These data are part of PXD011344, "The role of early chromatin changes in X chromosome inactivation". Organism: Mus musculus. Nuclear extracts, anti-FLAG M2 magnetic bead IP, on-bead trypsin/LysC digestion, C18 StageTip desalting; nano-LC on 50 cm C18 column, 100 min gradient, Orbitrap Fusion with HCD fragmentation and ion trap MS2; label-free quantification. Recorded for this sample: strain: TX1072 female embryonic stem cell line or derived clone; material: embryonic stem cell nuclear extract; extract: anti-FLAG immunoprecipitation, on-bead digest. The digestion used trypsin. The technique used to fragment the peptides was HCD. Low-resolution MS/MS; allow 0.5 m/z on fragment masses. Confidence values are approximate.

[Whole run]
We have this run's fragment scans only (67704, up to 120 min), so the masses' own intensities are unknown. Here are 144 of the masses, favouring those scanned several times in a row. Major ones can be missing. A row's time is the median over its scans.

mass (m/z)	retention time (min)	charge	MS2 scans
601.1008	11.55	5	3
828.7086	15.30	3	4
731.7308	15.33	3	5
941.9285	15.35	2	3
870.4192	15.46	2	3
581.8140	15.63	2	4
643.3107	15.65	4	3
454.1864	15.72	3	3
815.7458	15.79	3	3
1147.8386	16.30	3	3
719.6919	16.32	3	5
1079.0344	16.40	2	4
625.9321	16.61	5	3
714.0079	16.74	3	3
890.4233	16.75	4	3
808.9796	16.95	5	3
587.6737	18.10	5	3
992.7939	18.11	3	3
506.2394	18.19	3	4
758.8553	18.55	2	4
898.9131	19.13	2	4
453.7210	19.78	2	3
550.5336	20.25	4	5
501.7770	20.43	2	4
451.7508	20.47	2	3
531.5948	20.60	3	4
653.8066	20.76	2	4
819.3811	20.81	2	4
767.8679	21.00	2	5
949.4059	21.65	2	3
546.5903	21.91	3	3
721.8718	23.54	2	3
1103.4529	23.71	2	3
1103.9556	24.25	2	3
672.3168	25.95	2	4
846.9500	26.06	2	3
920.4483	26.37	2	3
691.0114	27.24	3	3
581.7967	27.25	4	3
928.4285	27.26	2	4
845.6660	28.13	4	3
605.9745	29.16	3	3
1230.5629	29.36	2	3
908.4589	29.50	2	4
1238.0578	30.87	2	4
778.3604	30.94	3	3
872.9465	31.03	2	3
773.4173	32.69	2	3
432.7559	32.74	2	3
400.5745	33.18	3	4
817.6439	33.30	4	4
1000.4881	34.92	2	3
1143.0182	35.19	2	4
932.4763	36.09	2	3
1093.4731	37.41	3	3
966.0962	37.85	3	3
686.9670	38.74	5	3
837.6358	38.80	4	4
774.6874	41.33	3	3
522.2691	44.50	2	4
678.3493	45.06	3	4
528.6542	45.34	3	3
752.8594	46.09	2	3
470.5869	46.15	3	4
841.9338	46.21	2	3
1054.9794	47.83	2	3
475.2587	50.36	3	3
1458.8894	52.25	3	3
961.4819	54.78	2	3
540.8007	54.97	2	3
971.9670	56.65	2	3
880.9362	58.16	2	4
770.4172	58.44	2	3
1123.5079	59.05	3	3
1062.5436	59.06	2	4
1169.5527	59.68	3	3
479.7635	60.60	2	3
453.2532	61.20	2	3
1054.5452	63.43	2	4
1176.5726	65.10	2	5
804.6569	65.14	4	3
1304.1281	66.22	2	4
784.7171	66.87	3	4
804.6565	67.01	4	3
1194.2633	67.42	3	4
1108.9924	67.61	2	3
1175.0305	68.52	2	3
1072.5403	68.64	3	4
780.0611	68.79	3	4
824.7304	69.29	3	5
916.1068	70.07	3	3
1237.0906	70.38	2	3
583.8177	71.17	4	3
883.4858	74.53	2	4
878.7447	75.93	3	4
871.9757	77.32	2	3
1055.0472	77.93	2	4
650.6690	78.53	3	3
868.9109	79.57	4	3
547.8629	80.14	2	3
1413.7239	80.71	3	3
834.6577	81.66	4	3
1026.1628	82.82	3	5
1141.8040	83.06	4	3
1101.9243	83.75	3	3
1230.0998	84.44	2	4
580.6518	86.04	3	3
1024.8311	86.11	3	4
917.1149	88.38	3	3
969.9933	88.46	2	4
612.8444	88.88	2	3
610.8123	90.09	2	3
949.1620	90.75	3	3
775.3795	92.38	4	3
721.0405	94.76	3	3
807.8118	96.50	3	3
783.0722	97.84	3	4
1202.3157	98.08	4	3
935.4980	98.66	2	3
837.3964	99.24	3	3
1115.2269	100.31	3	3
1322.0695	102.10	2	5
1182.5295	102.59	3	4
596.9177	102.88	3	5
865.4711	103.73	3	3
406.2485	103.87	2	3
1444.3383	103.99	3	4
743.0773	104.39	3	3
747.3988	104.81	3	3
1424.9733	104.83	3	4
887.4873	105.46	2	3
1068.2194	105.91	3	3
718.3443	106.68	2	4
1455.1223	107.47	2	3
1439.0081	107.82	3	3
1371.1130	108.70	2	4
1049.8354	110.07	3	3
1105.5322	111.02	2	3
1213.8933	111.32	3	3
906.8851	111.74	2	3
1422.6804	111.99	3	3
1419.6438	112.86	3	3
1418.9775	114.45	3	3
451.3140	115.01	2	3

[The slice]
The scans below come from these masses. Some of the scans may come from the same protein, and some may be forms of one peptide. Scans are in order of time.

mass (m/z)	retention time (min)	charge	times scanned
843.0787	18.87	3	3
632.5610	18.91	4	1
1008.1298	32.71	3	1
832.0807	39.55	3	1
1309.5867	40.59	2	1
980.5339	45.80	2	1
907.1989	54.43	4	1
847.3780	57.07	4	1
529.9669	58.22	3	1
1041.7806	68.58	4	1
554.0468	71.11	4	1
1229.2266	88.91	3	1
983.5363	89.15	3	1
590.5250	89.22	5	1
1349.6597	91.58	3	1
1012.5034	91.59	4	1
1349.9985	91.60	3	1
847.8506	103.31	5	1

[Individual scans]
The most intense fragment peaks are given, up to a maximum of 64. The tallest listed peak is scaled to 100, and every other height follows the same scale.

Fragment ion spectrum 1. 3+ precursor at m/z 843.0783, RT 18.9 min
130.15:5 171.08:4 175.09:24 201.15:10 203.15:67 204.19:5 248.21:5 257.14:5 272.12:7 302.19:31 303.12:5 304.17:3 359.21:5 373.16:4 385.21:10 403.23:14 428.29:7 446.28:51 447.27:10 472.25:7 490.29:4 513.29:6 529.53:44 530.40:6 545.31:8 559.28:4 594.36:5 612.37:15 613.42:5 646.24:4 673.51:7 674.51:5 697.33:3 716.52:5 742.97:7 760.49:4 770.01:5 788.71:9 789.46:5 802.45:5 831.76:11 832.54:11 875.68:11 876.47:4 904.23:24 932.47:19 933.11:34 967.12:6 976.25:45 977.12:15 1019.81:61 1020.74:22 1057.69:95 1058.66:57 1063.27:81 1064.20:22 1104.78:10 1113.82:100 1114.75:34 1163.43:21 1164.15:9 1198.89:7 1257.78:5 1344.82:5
What each peak is: y1-NH3 130.15 | a2 175.09 | b2 203.15 | y2 248.21 | b3 302.19 | b4-H2O 385.21 | b4 403.23 | y4-H2O 428.29 | y4 446.28 | y4 M+1 447.27 | b5 490.29 | y10++ 529.53 | y5 545.31 | b6-H2O 559.28 | b7-H2O 646.24 | y6 673.51 | y14++ 716.52 | y16++ 788.71 | y7 802.45 | y17++ 831.76 | y18++ 875.68 | y19++ 904.23 | y20++ 932.47 | y21-H2O++ 967.12 | y21++ 976.25 | y22++ 1019.81 | y10 1057.69 | y10 M+1 1058.66 | y23++ 1063.27 | y24-H2O++ 1104.78 | y24++ 1113.82 | y25++ 1163.43 | y26++ 1198.89 | y12 1257.78 | y13 1344.82
Peptide candidates:
#1 MAVTSSSGGSSGSSSSIPSAEKVPTTK	near certain
Protein: Myosin phosphatase Rho-interacting protein (Mprip, P97434)

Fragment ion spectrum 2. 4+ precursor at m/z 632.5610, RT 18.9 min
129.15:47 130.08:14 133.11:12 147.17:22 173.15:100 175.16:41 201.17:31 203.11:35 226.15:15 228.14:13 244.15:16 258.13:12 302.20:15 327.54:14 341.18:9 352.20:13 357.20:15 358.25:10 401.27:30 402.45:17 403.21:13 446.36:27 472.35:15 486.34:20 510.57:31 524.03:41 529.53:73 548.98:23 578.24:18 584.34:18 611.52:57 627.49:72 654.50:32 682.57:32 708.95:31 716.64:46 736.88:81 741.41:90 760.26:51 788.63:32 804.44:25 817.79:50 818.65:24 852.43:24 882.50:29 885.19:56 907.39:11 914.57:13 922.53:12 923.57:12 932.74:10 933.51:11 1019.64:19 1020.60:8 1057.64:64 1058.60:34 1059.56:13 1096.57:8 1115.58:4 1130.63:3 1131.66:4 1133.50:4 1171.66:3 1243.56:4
The same neutral mass as scan 1, in a different charge state and at about the same time. Recurring here: scan 1's b3, y4, y10, y10++, y14++, y16++, y20++ and y22++.
What each peak is: y1-H2O 129.15 | y1 147.17 | a2 175.16 | b2 203.11 | b3 302.20 | y4 446.36 | y10++ 529.53 | b13++ 548.98 | y18+++ 584.34 | y14++ 716.64 | y15++ 760.26 | y16++ 788.63 | y20-H2O++ 923.57 | y20++ 932.74 | y22++ 1019.64 | y10 1057.64 | y10 M+1 1058.60 | b13 1096.57 | b25-H2O++ 1131.66
Peptide candidates:
#1 MAVTSSSGGSSGSSSSIPSAEKVPTTK	near certain
Protein: Myosin phosphatase Rho-interacting protein (Mprip, P97434)

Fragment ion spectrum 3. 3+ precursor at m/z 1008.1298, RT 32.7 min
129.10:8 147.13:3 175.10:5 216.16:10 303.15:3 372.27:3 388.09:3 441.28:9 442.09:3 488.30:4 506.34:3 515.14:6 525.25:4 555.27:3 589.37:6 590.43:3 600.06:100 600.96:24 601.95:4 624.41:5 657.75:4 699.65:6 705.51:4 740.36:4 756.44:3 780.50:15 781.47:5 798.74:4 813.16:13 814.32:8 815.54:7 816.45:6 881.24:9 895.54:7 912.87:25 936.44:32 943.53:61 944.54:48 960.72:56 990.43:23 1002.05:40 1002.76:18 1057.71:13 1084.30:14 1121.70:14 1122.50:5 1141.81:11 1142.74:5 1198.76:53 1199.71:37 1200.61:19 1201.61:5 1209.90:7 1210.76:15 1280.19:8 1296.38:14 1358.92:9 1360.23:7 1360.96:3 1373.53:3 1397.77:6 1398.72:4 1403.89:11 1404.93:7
What each peak is: y1 175.10 | b2 216.16 | b3 303.15 | b5 488.30 | b7 740.36 | y8 780.50 | y8 M+1 781.47 | y18++ or b16++ 813.16 | y29+++ 936.44 | parent-H2O+++ 1002.05 | b21++ 1057.71 | y23++ 1084.30 | b23++ 1121.70 | y24++ 1141.81 | b25++ 1198.76 | y27++ 1296.38 | y28++ 1360.23 | y29++ 1403.89
Peptide candidates:
#1 SQSQGDHDSAVERGGLPSCSDGAPGPGPSLR isolated at M+1	very likely
Protein: NHS-like protein 1 (Nhsl1, Q8CAF4)

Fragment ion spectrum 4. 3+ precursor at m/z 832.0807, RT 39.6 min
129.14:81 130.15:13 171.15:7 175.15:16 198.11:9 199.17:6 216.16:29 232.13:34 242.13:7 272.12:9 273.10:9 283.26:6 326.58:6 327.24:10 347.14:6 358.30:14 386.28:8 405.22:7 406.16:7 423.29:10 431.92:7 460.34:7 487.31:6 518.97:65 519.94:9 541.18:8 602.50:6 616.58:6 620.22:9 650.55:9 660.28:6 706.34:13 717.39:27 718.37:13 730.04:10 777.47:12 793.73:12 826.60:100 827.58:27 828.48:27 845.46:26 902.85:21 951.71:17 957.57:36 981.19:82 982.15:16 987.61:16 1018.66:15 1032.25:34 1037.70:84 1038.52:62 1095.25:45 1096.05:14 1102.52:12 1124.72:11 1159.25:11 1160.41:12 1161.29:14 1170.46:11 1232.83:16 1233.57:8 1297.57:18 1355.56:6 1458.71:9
What each peak is: a1 129.14 | y1 175.15 | b2 272.12 | y4++ 283.26 | y5++ 326.58 | y7++ 431.92 | y9++ 518.97 | y15+++ 541.18 | b6 706.34 | b14++ 730.04 | b7 777.47 | y7-NH3 845.46 | y9-H2O or a10 1018.66 | b22++ or y22-H2O++ 1160.41 | b14 1458.71
Peptide candidates:
#1 RDFASEAPTAPLSDACPLSPHRR	very likely
Protein: Myosin phosphatase Rho-interacting protein (Mprip, P97434)

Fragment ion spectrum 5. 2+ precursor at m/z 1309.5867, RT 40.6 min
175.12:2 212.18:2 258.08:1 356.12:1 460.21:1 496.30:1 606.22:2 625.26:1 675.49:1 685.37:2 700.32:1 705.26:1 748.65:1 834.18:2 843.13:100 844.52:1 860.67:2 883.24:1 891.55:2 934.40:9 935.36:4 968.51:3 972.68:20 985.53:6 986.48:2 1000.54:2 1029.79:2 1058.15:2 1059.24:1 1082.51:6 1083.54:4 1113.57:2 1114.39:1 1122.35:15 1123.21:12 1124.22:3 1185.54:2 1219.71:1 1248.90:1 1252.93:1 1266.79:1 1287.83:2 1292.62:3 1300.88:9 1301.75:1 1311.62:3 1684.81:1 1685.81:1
What each peak is: y1 175.12 | y15-H2O++ 834.18 | y15++ 843.13 | b11 934.40 | b11 M+1 935.36 | y8-NH3 968.51 | y18++ 972.68 | y8 985.53 | y8 M+1 986.48 | parent-H2O++ 1300.88
Peptide candidates:
#1 ASAVGSSDSGDPGCLEAEPGELERER	very likely
Protein: Myosin phosphatase Rho-interacting protein (Mprip, P97434)

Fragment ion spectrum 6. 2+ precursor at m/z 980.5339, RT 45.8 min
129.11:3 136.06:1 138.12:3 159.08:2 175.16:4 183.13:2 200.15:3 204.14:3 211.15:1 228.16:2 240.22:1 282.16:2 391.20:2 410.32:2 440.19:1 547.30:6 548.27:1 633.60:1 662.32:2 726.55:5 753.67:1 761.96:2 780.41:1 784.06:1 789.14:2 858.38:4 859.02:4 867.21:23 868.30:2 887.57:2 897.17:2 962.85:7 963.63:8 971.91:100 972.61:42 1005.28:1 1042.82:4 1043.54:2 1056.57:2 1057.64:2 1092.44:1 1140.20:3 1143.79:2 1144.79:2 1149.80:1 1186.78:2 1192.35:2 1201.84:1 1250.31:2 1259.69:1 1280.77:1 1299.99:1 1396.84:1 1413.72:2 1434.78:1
What each peak is: y1 175.16 | a2 200.15 | b2 228.16 | y4 547.30 | y4 M+1 548.27 | y5 662.32 | y12++ 726.55 | y13++ 761.96 | y15++ 867.21 | parent-H2O++ 971.91
Peptide candidates:
#1 QVPIAPLHLSLEDRSER	near certain
Protein: Myosin phosphatase Rho-interacting protein (Mprip, P97434)

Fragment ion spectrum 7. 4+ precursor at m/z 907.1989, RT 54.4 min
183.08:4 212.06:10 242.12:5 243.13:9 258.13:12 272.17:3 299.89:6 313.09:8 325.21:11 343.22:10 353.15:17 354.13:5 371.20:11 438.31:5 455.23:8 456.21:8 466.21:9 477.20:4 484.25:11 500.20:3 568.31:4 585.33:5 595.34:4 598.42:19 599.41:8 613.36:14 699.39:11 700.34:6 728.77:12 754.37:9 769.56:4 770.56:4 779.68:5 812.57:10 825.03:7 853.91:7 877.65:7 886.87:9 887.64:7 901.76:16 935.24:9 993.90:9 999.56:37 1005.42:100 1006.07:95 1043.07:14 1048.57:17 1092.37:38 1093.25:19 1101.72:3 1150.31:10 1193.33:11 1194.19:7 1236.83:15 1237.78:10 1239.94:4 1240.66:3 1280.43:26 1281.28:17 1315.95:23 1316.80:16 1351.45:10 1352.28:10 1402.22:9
What each peak is: b2-H2O 183.08 | b3 258.13 | y2 272.17 | y5++ 299.89 | a4 343.22 | b4-H2O 353.15 | b4-H2O M+1 354.13 | b4 371.20 | b5-H2O 466.21 | b5 484.25 | a6 585.33 | b6-H2O 595.34 | y5 598.42 | y5 M+1 599.41 | b6 613.36 | y6 699.39 | y6 M+1 700.34 | y20+++ 728.77 | y7 812.57 | y24+++ 853.91 | y16++ 886.87 | y18++ 993.90 | y29-H2O+++ or y29-NH3+++ 999.56 | y29+++ 1005.42 | y30+++ 1048.57 | y20++ 1092.37 | y22++ 1193.33 | y23++ 1236.83 | y24++ 1280.43 | y25++ 1315.95 | y26++ 1351.45
Peptide candidates:
#1 EAGLLEPNTAASSSDPVDVSKEEGSDEVLTPTKPR	near certain
Protein: NHS-like protein 1 (Nhsl1, Q8CAF4)

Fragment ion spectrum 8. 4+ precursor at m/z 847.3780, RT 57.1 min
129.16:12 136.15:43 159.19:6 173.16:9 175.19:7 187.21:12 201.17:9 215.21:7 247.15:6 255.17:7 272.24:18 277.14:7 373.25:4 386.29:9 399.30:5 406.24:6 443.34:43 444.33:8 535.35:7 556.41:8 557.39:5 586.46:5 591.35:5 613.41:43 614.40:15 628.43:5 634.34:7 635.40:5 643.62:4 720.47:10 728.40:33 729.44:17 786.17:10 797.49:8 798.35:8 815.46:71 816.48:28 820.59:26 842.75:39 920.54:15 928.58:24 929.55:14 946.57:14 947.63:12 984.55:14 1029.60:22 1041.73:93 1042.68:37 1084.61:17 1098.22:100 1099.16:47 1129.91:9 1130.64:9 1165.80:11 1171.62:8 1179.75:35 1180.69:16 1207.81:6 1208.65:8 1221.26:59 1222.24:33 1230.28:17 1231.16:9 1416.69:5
What each peak is: immonium Y 136.15 | a2 173.16 | y1 175.19 | b2 201.17 | y2-NH3 255.17 | y2 272.24 | b4-H2O 373.25 | y3 386.29 | y4 443.34 | y5 556.41 | y6 613.41 | y6 M+1 614.40 | y7 728.40 | y7 M+1 729.44 | y8-H2O 797.49 | y8-NH3 798.35 | y8 815.46 | y8 M+1 816.48 | b22+++ 820.59 | b16++ 920.54 | y9 928.58 | y9 M+1 929.55 | b18++ 984.55 | y10 1029.60 | b19++ 1041.73 | b20++ 1098.22 | b21++ 1179.75 | b22-H2O++ 1221.26 | b22++ 1230.28
Peptide candidates:
#1 SLCSEDHDGYYTTTHEAGNLYTLSDGLGNPR	near certain
Protein: NHS-like protein 1 (Nhsl1, Q8CAF4)

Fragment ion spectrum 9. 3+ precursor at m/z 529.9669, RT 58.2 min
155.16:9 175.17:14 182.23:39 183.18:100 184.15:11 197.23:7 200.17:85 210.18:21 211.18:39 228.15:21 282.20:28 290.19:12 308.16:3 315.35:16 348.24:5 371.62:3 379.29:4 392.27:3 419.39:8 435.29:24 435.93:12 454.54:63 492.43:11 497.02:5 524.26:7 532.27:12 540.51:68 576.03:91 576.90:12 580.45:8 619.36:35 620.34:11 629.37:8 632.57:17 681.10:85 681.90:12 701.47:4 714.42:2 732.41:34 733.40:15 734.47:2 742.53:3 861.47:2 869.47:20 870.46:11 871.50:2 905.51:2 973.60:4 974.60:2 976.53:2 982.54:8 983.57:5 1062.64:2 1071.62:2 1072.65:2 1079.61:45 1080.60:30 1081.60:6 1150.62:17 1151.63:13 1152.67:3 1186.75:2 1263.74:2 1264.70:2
Relative to scan 6, the neutral mass is about 372.17 Da lighter. Shared peaks include scan 6's b2 and y1. Moved by the same mass, divided by the ion's charge: that scan's y5 to 290.19 (y2 here), y12++ to 540.51 (y9++ here), y13++ to 576.03 (y10++ here), y15++ to 681.10 (y12++ here).
What each peak is: y1 175.17 | a2 200.17 | b2-H2O or y3++ 210.18 | b2-NH3 211.18 | b2 228.15 | y2 290.19 | b3-NH3 308.16 | y3 419.39 | y7++ 435.29 | y12+++ 454.54 | y4 532.27 | y9++ 540.51 | y10++ 576.03 | y5 619.36 | y5 M+1 620.34 | y11++ 632.57 | y12++ 681.10 | b7-H2O 701.47 | y6-H2O 714.42 | y6 732.41 | y6 M+1 733.40 | y7 869.47 | y7 M+1 870.46 | y8 982.54 | y8 M+1 983.57 | y9 1079.61 | y9 M+1 1080.60 | y10 1150.62 | y10 M+1 1151.63 | y11 1263.74 | y11 M+1 1264.70
Peptide candidates:
#1 QVPIAPLHLSLEDR	near certain
Protein: Myosin phosphatase Rho-interacting protein (Mprip, P97434)

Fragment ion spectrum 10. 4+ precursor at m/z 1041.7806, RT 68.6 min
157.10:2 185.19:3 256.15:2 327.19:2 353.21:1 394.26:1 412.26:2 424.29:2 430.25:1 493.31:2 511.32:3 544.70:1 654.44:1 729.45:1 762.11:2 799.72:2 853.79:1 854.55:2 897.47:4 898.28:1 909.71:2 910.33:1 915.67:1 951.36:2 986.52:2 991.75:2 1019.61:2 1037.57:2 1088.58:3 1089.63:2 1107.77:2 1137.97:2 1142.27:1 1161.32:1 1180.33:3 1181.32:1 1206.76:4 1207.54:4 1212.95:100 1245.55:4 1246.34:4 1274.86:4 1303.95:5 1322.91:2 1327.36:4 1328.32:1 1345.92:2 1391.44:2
What each peak is: b2 185.19 | b3 256.15 | b6-H2O 511.32 | y8-NH3 986.52 | y35+++ 1245.55 | y38+++ 1327.36
Peptide candidates:
#1 ALASSVPGATTLLSLHDSEVSLNAPANRENGSQAILYHCR isolated at M+1	long shot
#2 ALASSVPGATTLLSLHDSEVSLNAPANREN(deam)GSQAILYHCR	long shot
Protein: NHS-like protein 1 (Nhsl1, Q8CAF4), if the peptide is right

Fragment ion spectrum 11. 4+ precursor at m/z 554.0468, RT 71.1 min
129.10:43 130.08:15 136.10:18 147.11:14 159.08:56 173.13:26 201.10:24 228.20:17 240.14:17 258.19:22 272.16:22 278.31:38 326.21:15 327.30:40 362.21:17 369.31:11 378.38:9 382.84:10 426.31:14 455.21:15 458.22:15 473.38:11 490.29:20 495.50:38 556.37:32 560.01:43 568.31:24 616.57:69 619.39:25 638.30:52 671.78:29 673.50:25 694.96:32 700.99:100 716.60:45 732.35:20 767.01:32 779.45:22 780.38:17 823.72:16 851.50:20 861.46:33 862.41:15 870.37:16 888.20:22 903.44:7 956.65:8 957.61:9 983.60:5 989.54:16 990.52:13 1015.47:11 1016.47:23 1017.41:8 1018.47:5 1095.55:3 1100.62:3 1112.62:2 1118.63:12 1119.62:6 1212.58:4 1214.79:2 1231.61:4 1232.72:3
What each peak is: y1-H2O 129.10 | y1 147.11 | a2 173.13 | b2 201.10 | y2-NH3 258.19 | y3 362.21 | y4 490.29 | y8++ 495.50 | y9++ 560.01 | b5 568.31 | y10++ 616.57 | y5 619.39 | y16+++ 638.30 | y17+++ 671.78 | y18+++ 700.99 | y12++ 716.60 | y6 732.35 | y13++ 767.01 | y14++ 823.72 | b8-H2O 851.50 | y7 861.46 | y15++ 888.20 | y16++ 956.65 | y8 989.54 | b10 1095.55 | y9-H2O 1100.62 | y9 1118.63 | y9 M+1 1119.62 | y10-NH3 1214.79 | y10 1231.61 | y10 M+1 1232.72
Peptide candidates:
#1 LSTHELTSLLEKELEQSQK	near certain
Protein: Myosin phosphatase Rho-interacting protein (Mprip, P97434)

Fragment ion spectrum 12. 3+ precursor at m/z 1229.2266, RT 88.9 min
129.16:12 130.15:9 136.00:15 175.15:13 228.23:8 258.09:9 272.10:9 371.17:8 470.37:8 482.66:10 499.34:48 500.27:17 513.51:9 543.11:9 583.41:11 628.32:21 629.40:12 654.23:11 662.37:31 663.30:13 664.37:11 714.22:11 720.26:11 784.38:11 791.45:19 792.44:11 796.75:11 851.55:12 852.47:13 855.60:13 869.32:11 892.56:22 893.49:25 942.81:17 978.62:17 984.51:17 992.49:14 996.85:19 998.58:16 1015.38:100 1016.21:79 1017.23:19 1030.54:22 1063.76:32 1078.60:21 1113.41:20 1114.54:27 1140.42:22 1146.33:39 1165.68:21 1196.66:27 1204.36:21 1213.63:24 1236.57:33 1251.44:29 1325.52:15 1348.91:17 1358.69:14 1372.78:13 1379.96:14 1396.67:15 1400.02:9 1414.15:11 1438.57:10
What each peak is: y1 175.15 | y4 499.34 | y4 M+1 500.27 | b11++ 628.32 | y5 662.37 | y5 M+1 663.30 | b6 784.38 | y6 791.45 | y6 M+1 792.44 | y7 892.56 | b8 984.51 | y17++ 1015.38 | b9 1113.41 | y22++ 1251.44 | y11 1372.78
Peptide candidates:
#1 YYRDSVAEEAADLDGEINLSTCYDVTEYPVQR isolated at M+1	likely
#2 YYRDSVAEEAADLDGEIN(deam)LSTCYDVTEYPVQR	long shot
#3 YYRDSVAEEAADLDGEINLSTCYDVTEYPVQ(deam)R	long shot
Protein: Myosin phosphatase Rho-interacting protein (Mprip, P97434)

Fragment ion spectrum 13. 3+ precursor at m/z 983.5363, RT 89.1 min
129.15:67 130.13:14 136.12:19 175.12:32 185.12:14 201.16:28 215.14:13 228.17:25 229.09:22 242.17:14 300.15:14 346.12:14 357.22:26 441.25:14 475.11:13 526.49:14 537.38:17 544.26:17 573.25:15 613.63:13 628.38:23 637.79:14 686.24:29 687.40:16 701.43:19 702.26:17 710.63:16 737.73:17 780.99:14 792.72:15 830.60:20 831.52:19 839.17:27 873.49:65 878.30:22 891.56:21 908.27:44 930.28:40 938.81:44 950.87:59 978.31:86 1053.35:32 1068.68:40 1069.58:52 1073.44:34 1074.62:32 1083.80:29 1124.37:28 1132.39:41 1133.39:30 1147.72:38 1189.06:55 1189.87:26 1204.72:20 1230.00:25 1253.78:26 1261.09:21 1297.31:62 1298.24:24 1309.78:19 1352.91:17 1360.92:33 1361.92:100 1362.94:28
What each peak is: immonium Y 136.12 | y1 175.12 | b2 228.17 | b3 357.22 | y9++ 537.38 | b5 573.25 | b6 686.24 | b6 M+1 687.40 | y6 701.43 | y13++ 737.73 | y7 or b21+++ 830.60 | y16++ 930.28 | b16++ 938.81 | y24+++ 950.87 | y9 1073.44 | b19++ 1124.37 | y19++ 1132.39 | y20++ 1189.06 | y12 or y23++ 1360.92
Peptide candidates:
#1 VKESEIQYLKQEISSLKDELQTALR	near certain
Protein: Myosin phosphatase Rho-interacting protein (Mprip, P97434)

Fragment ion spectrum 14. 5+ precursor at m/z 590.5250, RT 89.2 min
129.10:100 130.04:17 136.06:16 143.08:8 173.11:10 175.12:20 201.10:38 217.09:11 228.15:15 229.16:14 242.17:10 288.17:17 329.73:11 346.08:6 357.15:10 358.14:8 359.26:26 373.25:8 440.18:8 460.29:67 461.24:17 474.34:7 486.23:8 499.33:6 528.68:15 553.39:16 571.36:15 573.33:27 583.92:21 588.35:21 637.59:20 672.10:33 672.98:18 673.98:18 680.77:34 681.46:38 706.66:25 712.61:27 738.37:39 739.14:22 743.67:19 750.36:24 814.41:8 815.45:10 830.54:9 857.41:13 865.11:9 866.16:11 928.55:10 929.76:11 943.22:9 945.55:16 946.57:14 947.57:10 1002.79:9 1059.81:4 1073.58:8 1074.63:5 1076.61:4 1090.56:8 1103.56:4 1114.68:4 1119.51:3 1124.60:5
Same neutral mass as scan 13, in a different charge state and at about the same time. Recurring here: scan 13's b2, b3, b5, b19++ and y1.
What each peak is: immonium Y 136.06 | y1 175.12 | b2 228.15 | y2 288.17 | b3 357.15 | y3 359.26 | y4 460.29 | y4 M+1 461.24 | y5-NH3 571.36 | b5 573.33 | y5 588.35 | y11++ 637.59 | y12-H2O++ 672.10 | b11++ 673.98 | y12++ 680.77 | y18+++ 712.61 | b12++ 738.37 | b19+++ 750.36 | b7 814.41 | y7 830.54 | y22+++ 865.11 | y15++ 866.16 | y8 945.55 | b17++ 1002.79 | b9 1090.56 | b19++ 1124.60
Peptide candidates:
#1 VKESEIQYLKQEISSLKDELQTALR	near certain
Protein: Myosin phosphatase Rho-interacting protein (Mprip, P97434)

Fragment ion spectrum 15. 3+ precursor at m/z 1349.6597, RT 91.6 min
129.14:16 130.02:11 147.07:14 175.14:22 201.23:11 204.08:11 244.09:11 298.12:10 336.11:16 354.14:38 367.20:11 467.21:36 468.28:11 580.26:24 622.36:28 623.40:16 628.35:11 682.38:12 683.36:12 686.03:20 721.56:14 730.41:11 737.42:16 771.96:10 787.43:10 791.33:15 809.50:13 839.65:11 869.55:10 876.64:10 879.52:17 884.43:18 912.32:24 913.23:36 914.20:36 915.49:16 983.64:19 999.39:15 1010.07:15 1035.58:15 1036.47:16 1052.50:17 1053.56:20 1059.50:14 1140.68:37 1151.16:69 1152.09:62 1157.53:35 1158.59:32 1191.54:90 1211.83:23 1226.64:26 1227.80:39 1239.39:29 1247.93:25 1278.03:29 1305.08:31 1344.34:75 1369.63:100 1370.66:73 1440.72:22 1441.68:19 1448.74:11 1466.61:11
What each peak is: y1 175.14 | b3-H2O 336.11 | b3 354.14 | b4 467.21 | b4 M+1 468.28 | b5 580.26 | y5 622.36 | y6 737.42 | b7-H2O 791.33 | b7 809.50 | y7 884.43 | y17++ 983.64 | y8 999.39 | b9-NH3 1036.47 | b9 1053.56 | y10 1157.53 | b21++ 1191.54 | b22++ 1247.93 | y12 1369.63 | y12 M+1 1370.66 | y13 1440.72 | y13 M+1 1441.68 | b13-H2O 1448.74 | b13 1466.61
Peptide candidates:
#1 ESHLLNDEDLTQAKPIYGGWLLLAPDGTDFDNPVHR	very likely
Protein: Myosin phosphatase Rho-interacting protein (Mprip, P97434)

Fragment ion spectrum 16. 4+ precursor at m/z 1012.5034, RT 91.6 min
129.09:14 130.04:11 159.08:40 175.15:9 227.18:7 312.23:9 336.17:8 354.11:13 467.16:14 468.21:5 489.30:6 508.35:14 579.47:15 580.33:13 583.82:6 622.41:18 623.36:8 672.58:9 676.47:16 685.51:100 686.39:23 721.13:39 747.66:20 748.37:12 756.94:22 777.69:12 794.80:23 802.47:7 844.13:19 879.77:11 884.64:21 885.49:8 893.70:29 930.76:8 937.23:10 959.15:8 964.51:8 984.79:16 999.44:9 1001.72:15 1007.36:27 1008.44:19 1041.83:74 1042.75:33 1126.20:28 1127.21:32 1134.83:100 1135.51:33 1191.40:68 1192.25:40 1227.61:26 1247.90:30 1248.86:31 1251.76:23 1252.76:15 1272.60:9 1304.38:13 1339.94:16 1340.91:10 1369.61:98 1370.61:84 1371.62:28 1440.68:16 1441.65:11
Same neutral mass as scan 15, in a different charge state and at about the same time. Recurring here: that scan's b21++, b22++, y1, y5, y7, y8, y12 and y13.
What each peak is: immonium W 159.08 | y1 175.15 | y2 312.23 | b3-H2O 336.17 | b3 354.11 | b4 467.16 | b4 M+1 468.21 | y4 508.35 | y10++ 579.47 | b10++ 583.82 | y5 622.41 | y5 M+1 623.36 | b6-H2O or y12-H2O++ 676.47 | y12++ 685.51 | y13++ 721.13 | y20+++ 748.37 | b20+++ 756.94 | y14++ 777.69 | y7 884.64 | y7 M+1 885.49 | b24+++ 893.70 | b26+++ 964.51 | b17++ 984.79 | y8 999.44 | b19++ 1041.83 | b20++ 1134.83 | b21++ 1191.40 | y22++ 1227.61 | b22++ 1247.90 | y11 1272.60 | b23++ 1304.38 | b24++ 1339.94 | y12 1369.61 | y12 M+1 1370.61 | y13 1440.68 | y13 M+1 1441.65
Peptide candidates:
#1 ESHLLNDEDLTQAKPIYGGWLLLAPDGTDFDNPVHR	near certain
Protein: Myosin phosphatase Rho-interacting protein (Mprip, P97434)

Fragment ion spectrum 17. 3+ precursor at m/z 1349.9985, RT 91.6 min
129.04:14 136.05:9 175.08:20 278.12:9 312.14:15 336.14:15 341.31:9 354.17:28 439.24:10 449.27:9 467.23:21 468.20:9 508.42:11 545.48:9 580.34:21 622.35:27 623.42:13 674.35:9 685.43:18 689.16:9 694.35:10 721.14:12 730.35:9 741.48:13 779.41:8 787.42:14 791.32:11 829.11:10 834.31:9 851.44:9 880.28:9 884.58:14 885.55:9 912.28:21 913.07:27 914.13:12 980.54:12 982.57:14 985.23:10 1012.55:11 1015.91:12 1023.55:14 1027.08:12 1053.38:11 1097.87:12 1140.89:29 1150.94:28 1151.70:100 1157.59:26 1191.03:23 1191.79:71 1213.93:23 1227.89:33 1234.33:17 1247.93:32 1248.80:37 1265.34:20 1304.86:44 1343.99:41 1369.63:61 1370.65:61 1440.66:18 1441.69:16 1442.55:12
What each peak is: no ion series assigned
Peptide candidates: no confident match

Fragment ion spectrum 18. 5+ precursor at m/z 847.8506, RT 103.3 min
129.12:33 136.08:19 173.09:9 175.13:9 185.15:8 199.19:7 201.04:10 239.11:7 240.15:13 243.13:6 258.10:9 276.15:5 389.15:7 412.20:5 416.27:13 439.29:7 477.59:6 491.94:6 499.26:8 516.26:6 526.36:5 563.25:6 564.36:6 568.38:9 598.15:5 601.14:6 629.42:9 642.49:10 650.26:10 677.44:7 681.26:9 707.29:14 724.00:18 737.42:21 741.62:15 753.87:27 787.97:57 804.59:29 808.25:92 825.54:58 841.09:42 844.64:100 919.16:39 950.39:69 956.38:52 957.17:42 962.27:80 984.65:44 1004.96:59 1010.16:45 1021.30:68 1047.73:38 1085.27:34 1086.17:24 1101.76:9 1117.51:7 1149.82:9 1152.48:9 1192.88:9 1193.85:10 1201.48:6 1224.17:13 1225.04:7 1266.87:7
What each peak is: a2 173.09 | y1 175.13 | b2 201.04 | y3 416.27 | b4 439.29 | b9++ 491.94 | b5 568.38 | b6 681.26 | y18+++ 724.00 | b13++ 741.62 | parent-H2O^5 844.64 | y23+++ 919.16 | y24+++ 962.27 | y25+++ 1004.96 | y17++ 1021.30 | y26+++ 1047.73 | y18++ 1085.27 | y20++ 1192.88
Peptide candidates:
#1 LSTHELTSLLEKELEQSQKEASDLLEQNRLLQDQLR	near certain
Protein: Myosin phosphatase Rho-interacting protein (Mprip, P97434)

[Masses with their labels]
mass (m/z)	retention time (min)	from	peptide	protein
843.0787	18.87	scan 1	MAVTSSSGGSSGSSSSIPSAEKVPTTK	Mprip
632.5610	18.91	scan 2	MAVTSSSGGSSGSSSSIPSAEKVPTTK	Mprip
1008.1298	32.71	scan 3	SQSQGDHDSAVERGGLPSCSDGAPGPGPSLR isolated at M+1	Nhsl1
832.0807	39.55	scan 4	RDFASEAPTAPLSDACPLSPHRR	Mprip
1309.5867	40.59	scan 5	ASAVGSSDSGDPGCLEAEPGELERER	Mprip
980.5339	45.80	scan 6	QVPIAPLHLSLEDRSER	Mprip
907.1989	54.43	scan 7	EAGLLEPNTAASSSDPVDVSKEEGSDEVLTPTKPR	Nhsl1
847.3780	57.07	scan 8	SLCSEDHDGYYTTTHEAGNLYTLSDGLGNPR	Nhsl1
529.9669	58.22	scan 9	QVPIAPLHLSLEDR	Mprip
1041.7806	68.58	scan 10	ALASSVPGATTLLSLHDSEVSLNAPANRENGSQAILYHCR isolated at M+1 (only a guess)	Nhsl1, if the peptide is right
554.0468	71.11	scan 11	LSTHELTSLLEKELEQSQK	Mprip
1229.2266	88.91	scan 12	YYRDSVAEEAADLDGEINLSTCYDVTEYPVQR isolated at M+1 (uncertain)	Mprip
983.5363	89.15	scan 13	VKESEIQYLKQEISSLKDELQTALR	Mprip
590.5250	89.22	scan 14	VKESEIQYLKQEISSLKDELQTALR	Mprip
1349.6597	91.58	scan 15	ESHLLNDEDLTQAKPIYGGWLLLAPDGTDFDNPVHR	Mprip
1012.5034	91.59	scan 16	ESHLLNDEDLTQAKPIYGGWLLLAPDGTDFDNPVHR	Mprip
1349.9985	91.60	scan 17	unknown	-
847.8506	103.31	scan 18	LSTHELTSLLEKELEQSQKEASDLLEQNRLLQDQLR	Mprip

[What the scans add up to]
- Scans 1, 2, 4, 5, 6, 9, 11, 12, 13, 14, 15, 16 and 18: 10 peptides of Myosin phosphatase Rho-interacting protein (Mprip, P97434). These scans cover residues 30-65, 175-201, 346-368, 416-447, 558-583, 652-704 and 907-931 of its 1024 residues.
- Scans 3, 7 and 8: 3 peptides of NHS-like protein 1 (Nhsl1, Q8CAF4). These scans cover residues 597-627, 1138-1168 and 1308-1342 of its 1587 residues. Scan 10 may belong here too.